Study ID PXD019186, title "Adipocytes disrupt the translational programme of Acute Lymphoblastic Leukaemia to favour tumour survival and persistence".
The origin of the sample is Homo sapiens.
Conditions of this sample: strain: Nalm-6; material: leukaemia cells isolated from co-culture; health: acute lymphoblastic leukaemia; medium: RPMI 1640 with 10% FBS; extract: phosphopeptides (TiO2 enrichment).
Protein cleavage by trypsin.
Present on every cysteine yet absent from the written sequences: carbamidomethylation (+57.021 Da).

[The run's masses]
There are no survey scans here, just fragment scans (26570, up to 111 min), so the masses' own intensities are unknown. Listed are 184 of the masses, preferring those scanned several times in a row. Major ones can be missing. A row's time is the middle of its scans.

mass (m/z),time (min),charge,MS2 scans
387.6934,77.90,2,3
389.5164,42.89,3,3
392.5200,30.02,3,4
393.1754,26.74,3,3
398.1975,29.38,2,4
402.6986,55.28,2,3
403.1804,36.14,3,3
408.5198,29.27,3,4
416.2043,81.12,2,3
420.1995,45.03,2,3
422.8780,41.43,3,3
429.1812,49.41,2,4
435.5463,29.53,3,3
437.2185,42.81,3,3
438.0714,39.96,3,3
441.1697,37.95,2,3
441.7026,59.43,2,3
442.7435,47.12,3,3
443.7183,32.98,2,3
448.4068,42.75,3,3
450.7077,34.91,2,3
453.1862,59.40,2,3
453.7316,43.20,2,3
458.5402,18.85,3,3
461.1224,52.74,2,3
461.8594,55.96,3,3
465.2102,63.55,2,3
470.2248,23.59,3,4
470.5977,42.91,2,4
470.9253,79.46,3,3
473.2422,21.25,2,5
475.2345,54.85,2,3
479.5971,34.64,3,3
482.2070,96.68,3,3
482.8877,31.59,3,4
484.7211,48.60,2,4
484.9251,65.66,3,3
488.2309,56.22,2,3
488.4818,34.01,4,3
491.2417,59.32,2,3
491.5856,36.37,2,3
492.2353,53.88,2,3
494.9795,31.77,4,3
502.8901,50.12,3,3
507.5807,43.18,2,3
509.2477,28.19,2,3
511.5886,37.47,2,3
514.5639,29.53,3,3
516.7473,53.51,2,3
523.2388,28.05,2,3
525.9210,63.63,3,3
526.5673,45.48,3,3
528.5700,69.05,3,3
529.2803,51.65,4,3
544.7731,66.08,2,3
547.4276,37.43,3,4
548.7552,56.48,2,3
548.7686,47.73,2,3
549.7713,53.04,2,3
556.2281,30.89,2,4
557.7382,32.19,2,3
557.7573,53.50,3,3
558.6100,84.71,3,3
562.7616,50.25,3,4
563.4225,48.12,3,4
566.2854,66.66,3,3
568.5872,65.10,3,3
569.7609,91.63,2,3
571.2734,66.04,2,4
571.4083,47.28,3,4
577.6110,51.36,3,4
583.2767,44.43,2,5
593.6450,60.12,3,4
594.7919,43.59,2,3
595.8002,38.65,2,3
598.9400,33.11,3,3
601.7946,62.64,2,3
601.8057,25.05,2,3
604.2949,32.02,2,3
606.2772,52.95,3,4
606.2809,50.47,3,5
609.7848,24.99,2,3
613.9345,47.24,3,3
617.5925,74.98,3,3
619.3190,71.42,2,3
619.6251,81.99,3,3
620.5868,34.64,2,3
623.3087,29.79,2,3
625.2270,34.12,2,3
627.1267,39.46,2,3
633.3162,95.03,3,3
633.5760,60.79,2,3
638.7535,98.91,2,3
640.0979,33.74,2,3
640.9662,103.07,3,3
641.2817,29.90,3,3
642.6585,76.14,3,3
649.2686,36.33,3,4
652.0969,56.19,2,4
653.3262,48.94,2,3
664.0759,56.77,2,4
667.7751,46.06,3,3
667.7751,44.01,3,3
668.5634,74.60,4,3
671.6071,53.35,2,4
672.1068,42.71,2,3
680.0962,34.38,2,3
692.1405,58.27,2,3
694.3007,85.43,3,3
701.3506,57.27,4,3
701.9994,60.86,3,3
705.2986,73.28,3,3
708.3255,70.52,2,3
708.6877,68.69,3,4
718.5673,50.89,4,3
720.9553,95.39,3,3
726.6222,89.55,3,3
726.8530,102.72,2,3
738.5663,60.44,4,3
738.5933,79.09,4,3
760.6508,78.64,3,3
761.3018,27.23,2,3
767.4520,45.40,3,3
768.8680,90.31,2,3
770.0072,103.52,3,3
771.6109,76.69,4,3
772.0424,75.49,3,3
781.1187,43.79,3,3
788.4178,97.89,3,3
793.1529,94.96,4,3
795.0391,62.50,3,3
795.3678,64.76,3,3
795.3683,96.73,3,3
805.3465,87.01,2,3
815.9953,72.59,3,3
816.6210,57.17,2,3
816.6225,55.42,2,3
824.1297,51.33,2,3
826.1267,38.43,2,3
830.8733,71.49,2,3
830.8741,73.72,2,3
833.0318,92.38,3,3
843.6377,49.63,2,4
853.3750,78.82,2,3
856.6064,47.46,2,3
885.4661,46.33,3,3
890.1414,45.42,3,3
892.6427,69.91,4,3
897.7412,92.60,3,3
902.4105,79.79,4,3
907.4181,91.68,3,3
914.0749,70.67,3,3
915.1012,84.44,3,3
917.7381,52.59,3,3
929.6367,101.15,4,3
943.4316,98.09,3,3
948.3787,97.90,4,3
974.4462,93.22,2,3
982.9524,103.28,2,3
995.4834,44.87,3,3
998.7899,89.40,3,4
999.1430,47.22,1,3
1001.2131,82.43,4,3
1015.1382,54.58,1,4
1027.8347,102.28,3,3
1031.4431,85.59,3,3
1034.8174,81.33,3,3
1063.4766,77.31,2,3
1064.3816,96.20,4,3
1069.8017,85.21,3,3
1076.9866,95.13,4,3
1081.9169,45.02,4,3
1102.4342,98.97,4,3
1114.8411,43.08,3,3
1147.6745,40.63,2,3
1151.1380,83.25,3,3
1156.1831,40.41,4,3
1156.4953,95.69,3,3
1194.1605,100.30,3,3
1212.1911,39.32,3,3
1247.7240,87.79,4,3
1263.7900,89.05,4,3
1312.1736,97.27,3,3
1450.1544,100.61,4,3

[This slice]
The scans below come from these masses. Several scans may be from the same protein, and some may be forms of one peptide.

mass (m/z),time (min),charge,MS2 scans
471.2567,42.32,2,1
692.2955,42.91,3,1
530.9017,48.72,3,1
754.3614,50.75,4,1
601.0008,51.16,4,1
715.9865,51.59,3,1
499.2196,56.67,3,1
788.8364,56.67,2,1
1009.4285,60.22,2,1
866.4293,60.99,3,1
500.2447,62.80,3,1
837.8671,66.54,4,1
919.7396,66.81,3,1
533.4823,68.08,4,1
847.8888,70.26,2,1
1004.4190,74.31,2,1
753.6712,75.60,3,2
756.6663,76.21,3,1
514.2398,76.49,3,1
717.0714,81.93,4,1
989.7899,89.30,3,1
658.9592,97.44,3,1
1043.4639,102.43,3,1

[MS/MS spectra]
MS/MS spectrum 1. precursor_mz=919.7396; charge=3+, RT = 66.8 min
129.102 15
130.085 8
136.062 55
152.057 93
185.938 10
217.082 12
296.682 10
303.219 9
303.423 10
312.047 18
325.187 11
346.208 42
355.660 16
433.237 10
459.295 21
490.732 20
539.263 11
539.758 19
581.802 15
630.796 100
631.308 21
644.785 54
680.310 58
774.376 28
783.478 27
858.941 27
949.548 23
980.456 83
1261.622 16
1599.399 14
Sequence: TDSQSVRHS[+79.9663]PIAPSS[+79.9663]PS[+79.9663]PQVLAQK
Confidence: 50%
Close rivals: TDSQSVRHS[+79.9663]PIAPS[+79.9663]SPS[+79.9663]PQVLAQK (confidence 20%); TDS[+79.9663]QSVRHSPIAPSS[+79.9663]PS[+79.9663]PQVLAQK (confidence 5%); another sequence or form (confidence 25%)
Protein: Inner centromere protein (INCENP, Q9NQS7), if the peptide is right
Explained peaks, assuming the first:
980.456 → b9-H3PO4+
680.310 → b12++
644.785 → b11++
346.208 → y3+
774.376 → b7+
783.478 → y7+
949.548 → y9-H3PO4+
459.295 → y4+
631.308 → b12-H3PO4++
490.732 → b9-H3PO4++
1261.622 → b12-H3PO4+
129.102 → y1-H2O+
217.082 → b2+
539.263 → b10-H3PO4++
325.187 → internal-PQV
130.085 → y1-NH3+

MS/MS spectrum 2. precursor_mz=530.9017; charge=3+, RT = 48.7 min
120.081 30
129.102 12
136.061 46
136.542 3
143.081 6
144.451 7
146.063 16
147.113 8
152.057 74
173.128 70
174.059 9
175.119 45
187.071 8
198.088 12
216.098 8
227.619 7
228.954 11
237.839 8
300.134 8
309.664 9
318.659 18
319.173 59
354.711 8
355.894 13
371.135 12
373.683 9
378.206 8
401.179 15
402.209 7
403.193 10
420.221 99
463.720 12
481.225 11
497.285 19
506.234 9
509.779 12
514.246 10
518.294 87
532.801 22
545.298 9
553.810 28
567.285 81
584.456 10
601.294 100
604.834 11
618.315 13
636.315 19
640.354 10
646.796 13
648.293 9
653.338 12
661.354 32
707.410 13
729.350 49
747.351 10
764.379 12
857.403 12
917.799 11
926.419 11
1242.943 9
Sequence: SLREDQQS[+79.9663]FTGSR
Confidence: 99%
Protein: Linker for activation of T-cells family member 2 (LAT2, Q9GZY6)
Explained peaks:
601.294 → b5+
420.221 → y4+
567.285 → y5+
173.128 → a2+
319.173 → y3+
729.350 → b6+
175.119 → y1+
120.081 → imm(F)
636.315 → y6-H3PO4+
318.659 → y6-H3PO4++
401.179 → internal-RED
646.796 → y11-H3PO4++
463.720 → b8-H3PO4++
857.403 → b7+
403.193 → y4-NH3+
402.209 → y4-H2O+

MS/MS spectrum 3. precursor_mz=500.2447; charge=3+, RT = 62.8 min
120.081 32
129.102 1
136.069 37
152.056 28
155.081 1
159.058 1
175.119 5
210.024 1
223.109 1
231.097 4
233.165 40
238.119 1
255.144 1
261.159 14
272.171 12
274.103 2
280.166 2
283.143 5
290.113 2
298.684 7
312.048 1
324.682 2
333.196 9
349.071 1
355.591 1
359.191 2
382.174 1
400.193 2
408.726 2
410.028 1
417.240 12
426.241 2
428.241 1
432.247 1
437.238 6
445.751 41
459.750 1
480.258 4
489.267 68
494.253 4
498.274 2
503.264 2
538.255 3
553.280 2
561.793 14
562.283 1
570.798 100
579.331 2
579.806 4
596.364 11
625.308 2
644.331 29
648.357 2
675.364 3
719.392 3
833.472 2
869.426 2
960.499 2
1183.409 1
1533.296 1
Sequence: IFYSGPAS[+79.9663]PARPR
Confidence: 99%
Protein: ATPase family AAA domain-containing protein 2 (ATAD2, Q6PL18)
Explained peaks:
570.798 → y11-H3PO4++
489.267 → y10-H3PO4++
445.751 → y9-H3PO4++
233.165 → a2+
120.081 → imm(F)
644.331 → y12-H3PO4++
261.159 → b2+
417.240 → y8-H3PO4++
272.171 → y2+
596.364 → y5+
333.196 → y6-H3PO4++
298.684 → y5++
175.119 → y1+
538.255 → y10++
833.472 → y8-H3PO4+
579.331 → y5-NH3+
155.081 → internal-GP
255.144 → y2-NH3+

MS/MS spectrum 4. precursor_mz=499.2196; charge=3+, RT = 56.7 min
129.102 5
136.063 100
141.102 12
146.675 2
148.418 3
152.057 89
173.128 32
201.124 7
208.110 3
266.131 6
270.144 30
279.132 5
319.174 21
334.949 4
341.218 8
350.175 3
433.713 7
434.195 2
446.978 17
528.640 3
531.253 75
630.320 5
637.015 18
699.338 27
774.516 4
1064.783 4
Sequence: no confident match

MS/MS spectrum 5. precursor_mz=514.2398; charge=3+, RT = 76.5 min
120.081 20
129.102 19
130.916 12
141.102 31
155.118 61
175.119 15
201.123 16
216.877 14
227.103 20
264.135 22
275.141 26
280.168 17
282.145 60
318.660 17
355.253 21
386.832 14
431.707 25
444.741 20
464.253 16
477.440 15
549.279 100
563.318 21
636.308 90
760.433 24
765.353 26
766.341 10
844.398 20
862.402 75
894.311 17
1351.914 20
Sequence: SLPT[+79.9663]TVPESPNYR
Confidence: 50%
Close rivals: SLPTT[+79.9663]VPESPNYR (confidence 35%); S[+79.9663]LPTTVPESPNYR (confidence 10%)
Protein: La-related protein 1 (LARP1, Q6PKG0)
Explained peaks, assuming the first:
549.279 → y4+
636.308 → y5+
862.402 → y7+
765.353 → y6+
275.141 → y4++
431.707 → y7++
227.103 → internal-PE
844.398 → y7-H2O+
280.168 → b3-H2O+
318.660 → y5++
201.123 → b2+
175.119 → y1+

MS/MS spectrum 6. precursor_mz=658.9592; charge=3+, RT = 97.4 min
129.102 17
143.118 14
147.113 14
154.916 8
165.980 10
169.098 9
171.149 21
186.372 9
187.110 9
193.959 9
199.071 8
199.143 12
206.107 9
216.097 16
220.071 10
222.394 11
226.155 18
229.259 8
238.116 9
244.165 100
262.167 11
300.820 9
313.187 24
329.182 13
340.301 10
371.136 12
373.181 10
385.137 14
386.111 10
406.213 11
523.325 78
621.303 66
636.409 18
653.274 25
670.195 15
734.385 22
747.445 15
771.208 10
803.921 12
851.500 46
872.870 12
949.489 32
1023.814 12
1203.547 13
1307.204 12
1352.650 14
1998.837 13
Sequence: SCSS[+79.9663]PAVSAVSQLPLS[+79.9663]PK
Confidence: 50%
Close rivals: S[+79.9663]CSSPAVSAVSQLPLS[+79.9663]PK (confidence 25%); SCS[+79.9663]SPAVSAVSQLPLS[+79.9663]PK (confidence 10%); another sequence or form (confidence 15%)
Protein: Little elongation complex subunit 1 (ICE1, Q9Y2F5)
Explained peaks, assuming the first:
244.165 → y2+
523.325 → y5-H3PO4+
621.303 → y5+
851.500 → y8-H3PO4+
949.489 → y8+
653.274 → precursor-NH3+++
313.187 → y3-H3PO4+
734.385 → y6+
636.409 → y6-H3PO4+
226.155 → y2-H2O+
129.102 → y1-H2O+
216.097 → internal-SQ
670.195 → b6+
147.113 → y1+
329.182 → internal-SQL
262.167 → y5-H3PO4++
220.071 → a2+
169.098 → internal-PA
187.110 → internal-VS

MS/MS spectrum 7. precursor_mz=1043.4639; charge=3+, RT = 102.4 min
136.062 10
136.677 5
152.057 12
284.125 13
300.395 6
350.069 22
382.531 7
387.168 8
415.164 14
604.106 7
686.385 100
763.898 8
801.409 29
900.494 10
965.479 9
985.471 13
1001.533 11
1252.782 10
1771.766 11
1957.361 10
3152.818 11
Sequence: DPAMSSVTLT[+79.9663]PPTS[+79.9663]PEEVQTVDPQSVQK
Confidence: 35%
Close rivals: DPAMSS[+79.9663]VTLTPPTS[+79.9663]PEEVQTVDPQSVQK (confidence 15%); DPAMSSVT[+79.9663]LTPPTS[+79.9663]PEEVQTVDPQSVQK (confidence 10%); DPAMS[+79.9663]SVTLTPPTS[+79.9663]PEEVQTVDPQSVQK (confidence 10%); another sequence or form (confidence 30%)
Protein: Mediator of RNA polymerase II transcription subunit 13 (MED13, Q9UHV7), if the peptide is right
Explained peaks, assuming the first:
686.385 → y6+
801.409 → y7+
415.164 → b4+
284.125 → b3+
985.471 → b10-H3PO4+
1001.533 → y9+
900.494 → y8+
387.168 → a4+

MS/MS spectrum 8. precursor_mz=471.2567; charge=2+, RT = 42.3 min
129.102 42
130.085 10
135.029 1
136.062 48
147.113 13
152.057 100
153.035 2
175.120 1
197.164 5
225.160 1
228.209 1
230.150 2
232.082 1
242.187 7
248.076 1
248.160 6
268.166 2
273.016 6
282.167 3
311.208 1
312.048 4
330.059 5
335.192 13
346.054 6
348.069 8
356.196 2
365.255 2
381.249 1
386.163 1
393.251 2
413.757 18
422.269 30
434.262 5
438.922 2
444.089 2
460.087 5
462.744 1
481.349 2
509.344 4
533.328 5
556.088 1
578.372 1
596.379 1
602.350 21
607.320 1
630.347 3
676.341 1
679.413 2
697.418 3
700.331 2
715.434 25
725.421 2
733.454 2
Sequence: KIS[+79.9663]VVSTK
Confidence: 99%
Protein: a variant or close relative of Apoptotic chromatin condensation inducer in the nucleus (ACIN1, Q9UKV3)
Explained peaks:
129.102 → y1-H2O+
422.269 → precursor-H3PO4++
715.434 → y7-H3PO4+
602.350 → y6-H3PO4+
147.113 → y1+
335.192 → y3+
130.085 → y1-NH3+
242.187 → b2+
248.160 → y2+
434.262 → y4+
533.328 → y5+
509.344 → b5-H3PO4+
697.418 → b7-H3PO4+
230.150 → y2-H2O+
700.331 → y6+
462.744 → precursor-NH3++
676.341 → b6-H2O+
596.379 → b6-H3PO4+
607.320 → b5+
225.160 → b2-NH3+
311.208 → b3-H3PO4+

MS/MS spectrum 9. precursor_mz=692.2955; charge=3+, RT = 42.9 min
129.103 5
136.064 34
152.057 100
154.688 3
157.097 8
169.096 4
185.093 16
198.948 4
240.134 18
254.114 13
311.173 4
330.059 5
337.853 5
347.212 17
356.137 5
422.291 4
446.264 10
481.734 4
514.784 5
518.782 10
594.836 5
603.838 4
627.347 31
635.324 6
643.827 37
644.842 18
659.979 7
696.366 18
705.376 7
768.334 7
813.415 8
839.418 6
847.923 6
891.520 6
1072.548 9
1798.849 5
Sequence: SPS[+79.9663]SESS[+79.9663]PQHPTPPARPR
Confidence: 60%
Close rivals: SPS[+79.9663]SES[+79.9663]SPQHPTPPARPR (confidence 15%); S[+79.9663]PSSESS[+79.9663]PQHPTPPARPR (confidence 5%); another sequence or form (confidence 20%)
Protein: Dual specificity mitogen-activated protein kinase kinase 7 (MAP2K7, O14733)
Explained peaks, assuming the first:
627.347 → y11++
347.212 → y6++
185.093 → b2+
254.114 → b3-H3PO4+
446.264 → y8++
813.415 → y15-H3PO4++
157.097 → a2+
705.376 → y13-H3PO4++
891.520 → y8+

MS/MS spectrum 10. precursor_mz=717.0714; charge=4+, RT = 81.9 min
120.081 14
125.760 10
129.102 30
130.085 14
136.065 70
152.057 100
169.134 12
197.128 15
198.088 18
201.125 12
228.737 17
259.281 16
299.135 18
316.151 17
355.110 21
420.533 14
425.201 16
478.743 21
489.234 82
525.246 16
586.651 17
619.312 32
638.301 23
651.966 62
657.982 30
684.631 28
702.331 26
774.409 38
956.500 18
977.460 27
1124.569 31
Sequence: HSTPHAAFQPNSQIGEEMSQNS[+79.9663]FIK
Confidence: 45%
Close rivals: HSTPHAAFQPNSQIGEEMS[+79.9663]QNSFIK (confidence 40%); another sequence or form (confidence 15%)
Protein: Apoptotic chromatin condensation inducer in the nucleus (ACIN1, Q9UKV3)
Explained peaks, assuming the first:
489.234 → b9++
129.102 → y1-H2O+
977.460 → b9+
702.331 → b7+
638.301 → b12++
299.135 → internal-PNS
316.151 → b6++
425.201 → b8++
120.081 → imm(F)
130.085 → y1-NH3+

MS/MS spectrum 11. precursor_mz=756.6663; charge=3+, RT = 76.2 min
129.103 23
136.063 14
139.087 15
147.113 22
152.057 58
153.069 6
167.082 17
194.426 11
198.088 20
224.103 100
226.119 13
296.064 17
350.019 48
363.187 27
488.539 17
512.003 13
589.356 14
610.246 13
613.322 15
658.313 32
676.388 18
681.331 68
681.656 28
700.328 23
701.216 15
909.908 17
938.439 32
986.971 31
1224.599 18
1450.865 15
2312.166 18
Sequence: AGS[+79.9663]PGEEQAHSCSTLSLLSEK
Confidence: 90%
Protein: Regulator of telomere elongation helicase 1 (RTEL1, Q9NZ71)
Explained peaks:
681.331 → y12++
938.439 → y17++
658.313 → y18+++
986.971 → y18++
363.187 → y3+
129.103 → y1-H2O+
147.113 → y1+
198.088 → b3-H3PO4+
676.388 → y6+
1224.599 → y11+
296.064 → b3+
589.356 → y5+
610.246 → b7-H3PO4+

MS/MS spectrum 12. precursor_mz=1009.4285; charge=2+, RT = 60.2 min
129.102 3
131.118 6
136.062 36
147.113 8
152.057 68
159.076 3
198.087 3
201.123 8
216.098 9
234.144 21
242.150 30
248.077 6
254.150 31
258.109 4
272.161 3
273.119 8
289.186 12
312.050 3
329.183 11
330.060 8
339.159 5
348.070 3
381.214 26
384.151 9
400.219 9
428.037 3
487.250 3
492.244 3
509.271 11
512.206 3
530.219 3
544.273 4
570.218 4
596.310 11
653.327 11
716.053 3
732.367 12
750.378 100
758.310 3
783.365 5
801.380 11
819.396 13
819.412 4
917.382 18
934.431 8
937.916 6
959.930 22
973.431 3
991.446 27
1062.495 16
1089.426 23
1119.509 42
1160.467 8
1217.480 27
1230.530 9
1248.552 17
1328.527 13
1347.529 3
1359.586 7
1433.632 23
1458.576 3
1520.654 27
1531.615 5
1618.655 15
Sequence: ASLQSGQEGAGDS[+79.9663]PGSQFSK
Confidence: 99%
Protein: Forkhead box protein O1 (FOXO1, Q12778)
Explained peaks:
750.378 → y7+
1119.509 → y12-H3PO4+
254.150 → b3-H2O+
242.150 → internal-LQ
1520.654 → y16-H3PO4+
991.446 → y10-H3PO4+
1217.480 → y12+
381.214 → y3+
1433.632 → y15-H3PO4+
1089.426 → y10+
234.144 → y2+
917.382 → y8+
1248.552 → y13-H3PO4+
1062.495 → y11-H3PO4+
1618.655 → y16+
1328.527 → y13-H2O+
819.396 → y8-H3PO4+
732.367 → y7-H2O+
509.271 → y4+
596.310 → y5+
653.327 → y6+
329.183 → internal-SLQ
801.380 → b8+
400.219 → b4+
216.098 → internal-QS
147.113 → y1+
1160.467 → y11+
934.431 → y9-H3PO4+
201.123 → internal-SL
273.119 → internal-QSG
1531.615 → y15+
783.365 → b8-H2O+
544.273 → b6+
258.109 → internal-QE
487.250 → b5+
198.087 → internal-QS-H2O
159.076 → b2+
1347.529 → b14-H2O+
129.102 → y1-H2O+
272.161 → b3+
492.244 → y4-NH3+

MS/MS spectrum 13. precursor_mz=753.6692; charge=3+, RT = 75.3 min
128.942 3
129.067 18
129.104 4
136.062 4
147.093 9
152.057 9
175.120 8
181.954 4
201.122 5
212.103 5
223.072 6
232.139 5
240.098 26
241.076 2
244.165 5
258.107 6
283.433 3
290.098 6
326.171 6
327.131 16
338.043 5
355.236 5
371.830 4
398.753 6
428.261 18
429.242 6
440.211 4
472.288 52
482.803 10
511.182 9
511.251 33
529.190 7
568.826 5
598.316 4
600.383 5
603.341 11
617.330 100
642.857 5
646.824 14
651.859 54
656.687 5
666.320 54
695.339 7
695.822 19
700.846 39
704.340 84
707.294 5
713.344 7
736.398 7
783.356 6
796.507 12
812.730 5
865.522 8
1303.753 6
Sequence: EQSSDLTPS[+79.9663]GDVS[+79.9663]PVKPLSR
Confidence: 75%
Close rivals: EQSSDLT[+79.9663]PSGDVS[+79.9663]PVKPLSR (confidence 15%); another sequence or form (confidence 10%)
Protein: Microprocessor complex subunit DGCR8 (DGCR8, Q8WYQ5)
Explained peaks, assuming the first:
472.288 → y4+
700.846 → y13-H3PO4++
240.098 → b2-H2O+
327.131 → b3-H2O+
796.507 → y7+
482.803 → y9-H3PO4++
175.120 → y1+
865.522 → y8-H3PO4+
529.190 → b5-H2O+
398.753 → y7++
258.107 → b2+
290.098 → internal-SSD
568.826 → y11-H3PO4++
600.383 → y5+

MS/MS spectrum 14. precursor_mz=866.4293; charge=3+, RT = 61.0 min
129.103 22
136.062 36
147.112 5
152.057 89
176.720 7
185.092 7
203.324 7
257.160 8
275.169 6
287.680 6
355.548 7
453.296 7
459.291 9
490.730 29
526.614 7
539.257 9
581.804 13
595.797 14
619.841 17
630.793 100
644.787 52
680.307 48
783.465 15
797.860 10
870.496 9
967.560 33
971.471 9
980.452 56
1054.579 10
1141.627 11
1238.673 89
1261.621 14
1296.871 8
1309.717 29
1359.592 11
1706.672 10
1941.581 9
Sequence: TDSQSVRHS[+79.9663]PIAPSSPSPQVLAQK
Confidence: 45%
Close rivals: T[+79.9663]DSQSVRHSPIAPSSPSPQVLAQK (confidence 20%); TDS[+79.9663]QSVRHSPIAPSSPSPQVLAQK (confidence 20%); TDSQS[+79.9663]VRHSPIAPSSPSPQVLAQK (confidence 15%)
Protein: Inner centromere protein (INCENP, Q9NQS7)
Explained peaks, assuming the first:
1238.673 → y12+
980.452 → b9-H3PO4+
644.787 → b11++
680.307 → b12++
967.560 → y9+
490.730 → b9-H3PO4++
1309.717 → y13+
129.103 → y1-H2O+
619.841 → y12++
783.465 → y7+
1261.621 → b12-H3PO4+
595.797 → b11-H3PO4++
1141.627 → y11+
1359.592 → b12+
1054.579 → y10+
971.471 → b19-H3PO4++
870.496 → y8+
459.291 → y4+
539.257 → b10-H3PO4++
257.160 → y2-H2O+
185.092 → internal-PS
275.169 → y2+
147.112 → y1+

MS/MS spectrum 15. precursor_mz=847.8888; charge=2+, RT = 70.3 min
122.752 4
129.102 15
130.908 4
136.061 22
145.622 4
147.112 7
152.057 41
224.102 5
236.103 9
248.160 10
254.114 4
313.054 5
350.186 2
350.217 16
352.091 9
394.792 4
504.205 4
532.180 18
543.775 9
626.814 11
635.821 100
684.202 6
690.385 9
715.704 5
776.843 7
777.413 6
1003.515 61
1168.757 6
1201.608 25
Sequence: AAPSS[+79.9663]PTPESPTMLTK
Confidence: 90%
Close rivals: AAPS[+79.9663]SPTPESPTMLTK (confidence 5%)
Protein: Inner centromere protein (INCENP, Q9NQS7)
Explained peaks, assuming the first:
635.821 → y12-H3PO4++
1003.515 → y9+
1201.608 → y11+
129.102 → y1-H2O+
248.160 → y2+
690.385 → y6+
352.091 → internal-PSS[+79.9663]
543.775 → y10-H2O++
776.843 → y14++
147.112 → y1+
777.413 → y7+

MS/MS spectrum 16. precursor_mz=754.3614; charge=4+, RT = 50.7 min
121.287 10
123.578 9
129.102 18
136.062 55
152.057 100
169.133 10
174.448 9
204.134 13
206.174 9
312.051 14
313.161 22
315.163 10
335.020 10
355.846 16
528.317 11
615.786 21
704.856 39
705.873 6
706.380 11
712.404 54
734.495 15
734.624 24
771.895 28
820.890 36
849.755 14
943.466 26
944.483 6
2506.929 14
Sequence: RSS[+79.9663]PSARPPDVPGQQPQAAKS[+79.9663]PSPVQGK
Confidence: 45%
Close rivals: RS[+79.9663]SPSARPPDVPGQQPQAAKS[+79.9663]PSPVQGK (confidence 10%); another sequence or form (confidence 45%)
Protein: E3 ubiquitin-protein ligase ZFP91 (ZFP91, Q96JP5), if the peptide is right
Explained peaks, assuming the first:
712.404 → y7+
820.890 → b15++
771.895 → b15-H3PO4++
313.161 → b3-H3PO4+
615.786 → b11++
129.102 → y1-H2O+
204.134 → y2+
528.317 → y5+
315.163 → y3-NH3+

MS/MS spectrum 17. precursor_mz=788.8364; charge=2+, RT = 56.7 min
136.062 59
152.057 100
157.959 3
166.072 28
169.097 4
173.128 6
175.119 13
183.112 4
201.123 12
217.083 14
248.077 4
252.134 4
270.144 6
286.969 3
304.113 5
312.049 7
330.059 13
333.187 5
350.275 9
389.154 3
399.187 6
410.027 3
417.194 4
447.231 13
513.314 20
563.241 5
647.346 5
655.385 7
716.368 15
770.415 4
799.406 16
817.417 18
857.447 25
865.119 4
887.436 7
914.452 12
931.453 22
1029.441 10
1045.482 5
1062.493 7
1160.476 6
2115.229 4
Sequence: LSSEMNTS[+79.9663]TVNSAR
Confidence: 95%
Protein: Lamin-B1 (LMNB1, P20700)
Explained peaks:
931.453 → y9-H3PO4+
817.417 → y8-H3PO4+
716.368 → y7-H3PO4+
175.119 → y1+
447.231 → y4+
201.123 → b2+
1029.441 → y9+
1062.493 → y10-H3PO4+
270.144 → b3-H2O+
173.128 → a2+
1160.476 → y10+
399.187 → b4-H2O+
333.187 → y3+
304.113 → internal-SSE
647.346 → y6+
183.112 → b2-H2O+
417.194 → b4+

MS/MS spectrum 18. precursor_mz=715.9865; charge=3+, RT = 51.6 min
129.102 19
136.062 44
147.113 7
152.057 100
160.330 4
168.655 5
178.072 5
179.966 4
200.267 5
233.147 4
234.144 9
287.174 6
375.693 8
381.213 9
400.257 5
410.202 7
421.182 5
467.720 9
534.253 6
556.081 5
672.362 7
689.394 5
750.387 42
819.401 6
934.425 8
Against scan 12, this peptide measures about 128.10 Da heavier. Shared peaks include scan 12's y1+, y2+, y3+ and y7+. Moved by the same mass: scan 12's b2+ to 287.174 (b3+ here), b3+ to 400.257 (b4+ here), b6+ to 672.362 (b7+ here).
Sequence: KASLQSGQEGAGDS[+79.9663]PGSQFSK
Confidence: 90%
Protein: Forkhead box protein O1 (FOXO1, Q12778)
Explained peaks:
750.387 → y7+
129.102 → y1-H2O+
467.720 → y9-H3PO4++
234.144 → y2+
381.213 → y3+
934.425 → y9-H3PO4+
375.693 → y7++
147.113 → y1+
672.362 → b7+
410.202 → y8-H3PO4++
819.401 → y8-H3PO4+
287.174 → b3+
400.257 → b4+

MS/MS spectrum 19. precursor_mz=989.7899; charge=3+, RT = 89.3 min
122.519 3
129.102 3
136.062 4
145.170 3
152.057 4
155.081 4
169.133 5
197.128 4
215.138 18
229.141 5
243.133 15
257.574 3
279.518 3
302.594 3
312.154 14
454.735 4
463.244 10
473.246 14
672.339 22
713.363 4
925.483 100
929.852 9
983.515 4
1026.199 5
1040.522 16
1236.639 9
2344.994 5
Sequence: ELLTSDS[+79.9663]PPHNDIMTPVDPGVAQPNSR
Confidence: 25%
Close rivals: ELLTSDSPPHNDIMT[+79.9663]PVDPGVAQPNSR (confidence 20%); ELLTS[+79.9663]DSPPHNDIMTPVDPGVAQPNSR (confidence 5%); another sequence or form (confidence 50%)
Protein: Forkhead box protein O1 (FOXO1, Q12778), if the peptide is right
Explained peaks, assuming the first:
925.483 → y9+
672.339 → y6+
215.138 → a2+
243.133 → b2+
473.246 → y4+
312.154 → internal-PVD
463.244 → y9++
1236.639 → y12+
169.133 → internal-PV-CO
454.735 → y9-NH3++
197.128 → internal-PV
155.081 → internal-PG

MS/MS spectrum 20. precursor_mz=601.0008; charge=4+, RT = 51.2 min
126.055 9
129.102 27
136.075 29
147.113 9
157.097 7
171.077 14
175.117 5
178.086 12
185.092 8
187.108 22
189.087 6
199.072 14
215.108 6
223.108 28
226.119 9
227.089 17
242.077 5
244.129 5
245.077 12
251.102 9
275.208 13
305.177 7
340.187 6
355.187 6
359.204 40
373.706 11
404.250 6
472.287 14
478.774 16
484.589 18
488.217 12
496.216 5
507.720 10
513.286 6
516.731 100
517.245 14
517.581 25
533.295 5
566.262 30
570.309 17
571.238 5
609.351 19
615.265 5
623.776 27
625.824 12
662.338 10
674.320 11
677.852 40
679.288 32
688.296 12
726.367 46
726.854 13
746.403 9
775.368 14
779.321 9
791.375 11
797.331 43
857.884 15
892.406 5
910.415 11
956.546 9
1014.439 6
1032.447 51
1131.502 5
Sequence: ESEDKPEIEDVGS[+79.9663]DEEEEKK
Confidence: 99%
Protein: Heat shock protein HSP 90-alpha (HSP90AA1, P07900)
Explained peaks:
516.731 → y9-H3PO4++
1032.447 → y9-H3PO4+
797.331 → b7-H2O+
566.262 → y10-H3PO4++
129.102 → y1-H2O+
623.776 → y11-H3PO4++
857.884 → y15-H3PO4++
199.072 → b2-H2O+
275.208 → y2+
488.217 → y8-H3PO4++
688.296 → y12-H3PO4++
791.375 → y6+
910.415 → b8-H2O+
662.338 → y5+
147.113 → y1+
189.087 → a2+
340.187 → internal-PEI
404.250 → y3+
571.238 → b5-H2O+
533.295 → y4+

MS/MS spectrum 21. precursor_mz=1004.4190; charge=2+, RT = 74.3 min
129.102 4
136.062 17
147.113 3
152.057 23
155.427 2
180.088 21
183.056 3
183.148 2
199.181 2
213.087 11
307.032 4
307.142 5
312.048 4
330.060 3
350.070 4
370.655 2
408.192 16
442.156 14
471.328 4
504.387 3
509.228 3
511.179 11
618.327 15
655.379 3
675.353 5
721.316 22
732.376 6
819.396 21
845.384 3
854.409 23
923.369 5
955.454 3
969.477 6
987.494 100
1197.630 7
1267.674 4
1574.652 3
Sequence: SDPDGGDS[+79.9663]PLPASGGPLTCK
Confidence: 98%
Protein: Zinc finger protein 687 (ZNF687, Q8N1G0)
Explained peaks:
987.494 → y10+
854.409 → y18-H3PO4++
819.396 → y8+
408.192 → y3+
618.327 → y5+
442.156 → internal-PDGGD
511.179 → b6-H2O+
213.087 → internal-DP
1197.630 → y12+
732.376 → y7+
969.477 → y10-H2O+
307.142 → y2+
923.369 → b10-H3PO4+
675.353 → y6+
129.102 → y1-H2O+
147.113 → y1+

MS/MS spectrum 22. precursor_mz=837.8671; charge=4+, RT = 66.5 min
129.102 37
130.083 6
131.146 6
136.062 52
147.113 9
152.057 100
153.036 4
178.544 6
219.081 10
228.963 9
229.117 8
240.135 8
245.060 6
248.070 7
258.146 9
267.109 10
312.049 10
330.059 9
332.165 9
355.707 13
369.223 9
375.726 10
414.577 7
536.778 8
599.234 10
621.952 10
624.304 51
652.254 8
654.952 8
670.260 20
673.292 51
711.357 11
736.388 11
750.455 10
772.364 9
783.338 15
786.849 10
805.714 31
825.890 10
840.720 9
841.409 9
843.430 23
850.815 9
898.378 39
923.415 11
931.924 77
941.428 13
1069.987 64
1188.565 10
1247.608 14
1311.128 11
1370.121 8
Sequence: EHSNMAIDLTSSTPNGQHAS[+79.9663]PSHMTSTNSVK selected as M+2
Confidence: 55%
Close rivals: EHSNMAIDLTSST[+79.9663]PNGQHASPSHMTSTNSVK selected as M+2 (confidence 10%); EHSNMAIDLTS[+79.9663]STPNGQHASPSHMTSTNSVK selected as M+2 (confidence 5%); EHSNMAIDLTSS[+79.9663]TPNGQHASPSHMTSTNSVK selected as M+2 (confidence 5%); another sequence or form (confidence 25%)
Protein: Zinc finger protein Helios (IKZF2, Q9UKS7), if the peptide is right
Explained peaks, assuming the first:
898.378 → b8+
129.102 → y1-H2O+
670.260 → b6+
783.338 → b7+
736.388 → y7+
267.109 → b2+
599.234 → b5+
1188.565 → y11+
825.890 → y16-H3PO4++
147.113 → y1+
652.254 → b6-H2O+

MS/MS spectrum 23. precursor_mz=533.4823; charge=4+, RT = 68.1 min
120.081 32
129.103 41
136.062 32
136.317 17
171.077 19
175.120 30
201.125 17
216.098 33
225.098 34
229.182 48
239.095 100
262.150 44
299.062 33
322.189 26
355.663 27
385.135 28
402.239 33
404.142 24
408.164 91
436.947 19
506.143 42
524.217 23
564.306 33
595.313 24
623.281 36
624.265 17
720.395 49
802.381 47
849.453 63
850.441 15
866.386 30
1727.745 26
Sequence: HSS[+79.9663]NPPLESHVGWVM[+15.9949]DSR
Confidence: 75%
Close rivals: HS[+79.9663]SNPPLESHVGWVM[+15.9949]DSR (confidence 10%); another sequence or form (confidence 15%)
Protein: La-related protein 1 (LARP1, Q6PKG0)
Explained peaks, assuming the first:
408.164 → b4-H3PO4+
262.150 → y2+
506.143 → b4+
623.281 → y5+
225.098 → b2+
866.386 → y7+
175.120 → y1+
524.217 → y4+
624.265 → b11-H2O++

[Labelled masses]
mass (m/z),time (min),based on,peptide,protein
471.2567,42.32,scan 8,KIS[+79.9663]VVSTK,a variant or close relative of ACIN1
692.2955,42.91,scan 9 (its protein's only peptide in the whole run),SPS[+79.9663]SESS[+79.9663]PQHPTPPARPR (site uncertain),MAP2K7 (rests on one peptide)
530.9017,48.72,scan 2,SLREDQQS[+79.9663]FTGSR,LAT2
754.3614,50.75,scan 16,RSS[+79.9663]PSARPPDVPGQQPQAAKS[+79.9663]PSPVQGK (only a guess),"ZFP91, if the peptide is right"
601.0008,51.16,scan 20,ESEDKPEIEDVGS[+79.9663]DEEEEKK,HSP90AA1
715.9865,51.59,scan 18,KASLQSGQEGAGDS[+79.9663]PGSQFSK,FOXO1
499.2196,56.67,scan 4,unknown,-
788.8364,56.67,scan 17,LSSEMNTS[+79.9663]TVNSAR,LMNB1
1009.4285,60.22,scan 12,ASLQSGQEGAGDS[+79.9663]PGSQFSK,FOXO1
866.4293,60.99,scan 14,TDSQSVRHS[+79.9663]PIAPSSPSPQVLAQK (site uncertain),INCENP
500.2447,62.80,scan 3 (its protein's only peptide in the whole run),IFYSGPAS[+79.9663]PARPR,ATAD2 (rests on one peptide)
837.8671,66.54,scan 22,EHSNMAIDLTSSTPNGQHAS[+79.9663]PSHMTSTNSVK selected as M+2 (uncertain),"IKZF2, if the peptide is right"
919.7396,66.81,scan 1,TDSQSVRHS[+79.9663]PIAPSS[+79.9663]PS[+79.9663]PQVLAQK (uncertain),"INCENP, if the peptide is right"
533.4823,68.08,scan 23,HSS[+79.9663]NPPLESHVGWVM[+15.9949]DSR (site uncertain),LARP1
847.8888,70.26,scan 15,AAPSS[+79.9663]PTPESPTMLTK (site uncertain),INCENP
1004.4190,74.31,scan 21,SDPDGGDS[+79.9663]PLPASGGPLTCK,ZNF687
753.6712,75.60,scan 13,EQSSDLTPS[+79.9663]GDVS[+79.9663]PVKPLSR (site uncertain),DGCR8
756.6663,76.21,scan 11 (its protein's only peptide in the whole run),AGS[+79.9663]PGEEQAHSCSTLSLLSEK,RTEL1 (rests on one peptide)
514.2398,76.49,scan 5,SLPT[+79.9663]TVPESPNYR (site uncertain),LARP1
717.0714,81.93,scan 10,HSTPHAAFQPNSQIGEEMSQNS[+79.9663]FIK (site uncertain),ACIN1
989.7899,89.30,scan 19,ELLTSDS[+79.9663]PPHNDIMTPVDPGVAQPNSR (only a guess),"FOXO1, if the peptide is right"
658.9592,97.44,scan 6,SCSS[+79.9663]PAVSAVSQLPLS[+79.9663]PK (site uncertain),ICE1
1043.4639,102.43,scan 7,DPAMSSVTLT[+79.9663]PPTS[+79.9663]PEEVQTVDPQSVQK (only a guess),"MED13, if the peptide is right"

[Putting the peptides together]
- Scans 5 and 23: 2 peptides of La-related protein 1 (LARP1, Q6PKG0). These scans cover residues 766-778 and 822-839 of its 1096 residues.
- Scans 8 and 10: 2 peptides of Apoptotic chromatin condensation inducer in the nucleus (ACIN1, Q9UKV3) or of its close relatives.
- Scans 12 and 18: 2 peptides of Forkhead box protein O1 (FOXO1, Q12778). These scans cover residues 274-294 of its 655 residues. Scan 19 may belong here too.
- Scans 14 and 15: 2 peptides of Inner centromere protein (INCENP, Q9NQS7). These scans cover residues 139-154 and 298-321 of its 918 residues. Scan 1 may belong here too.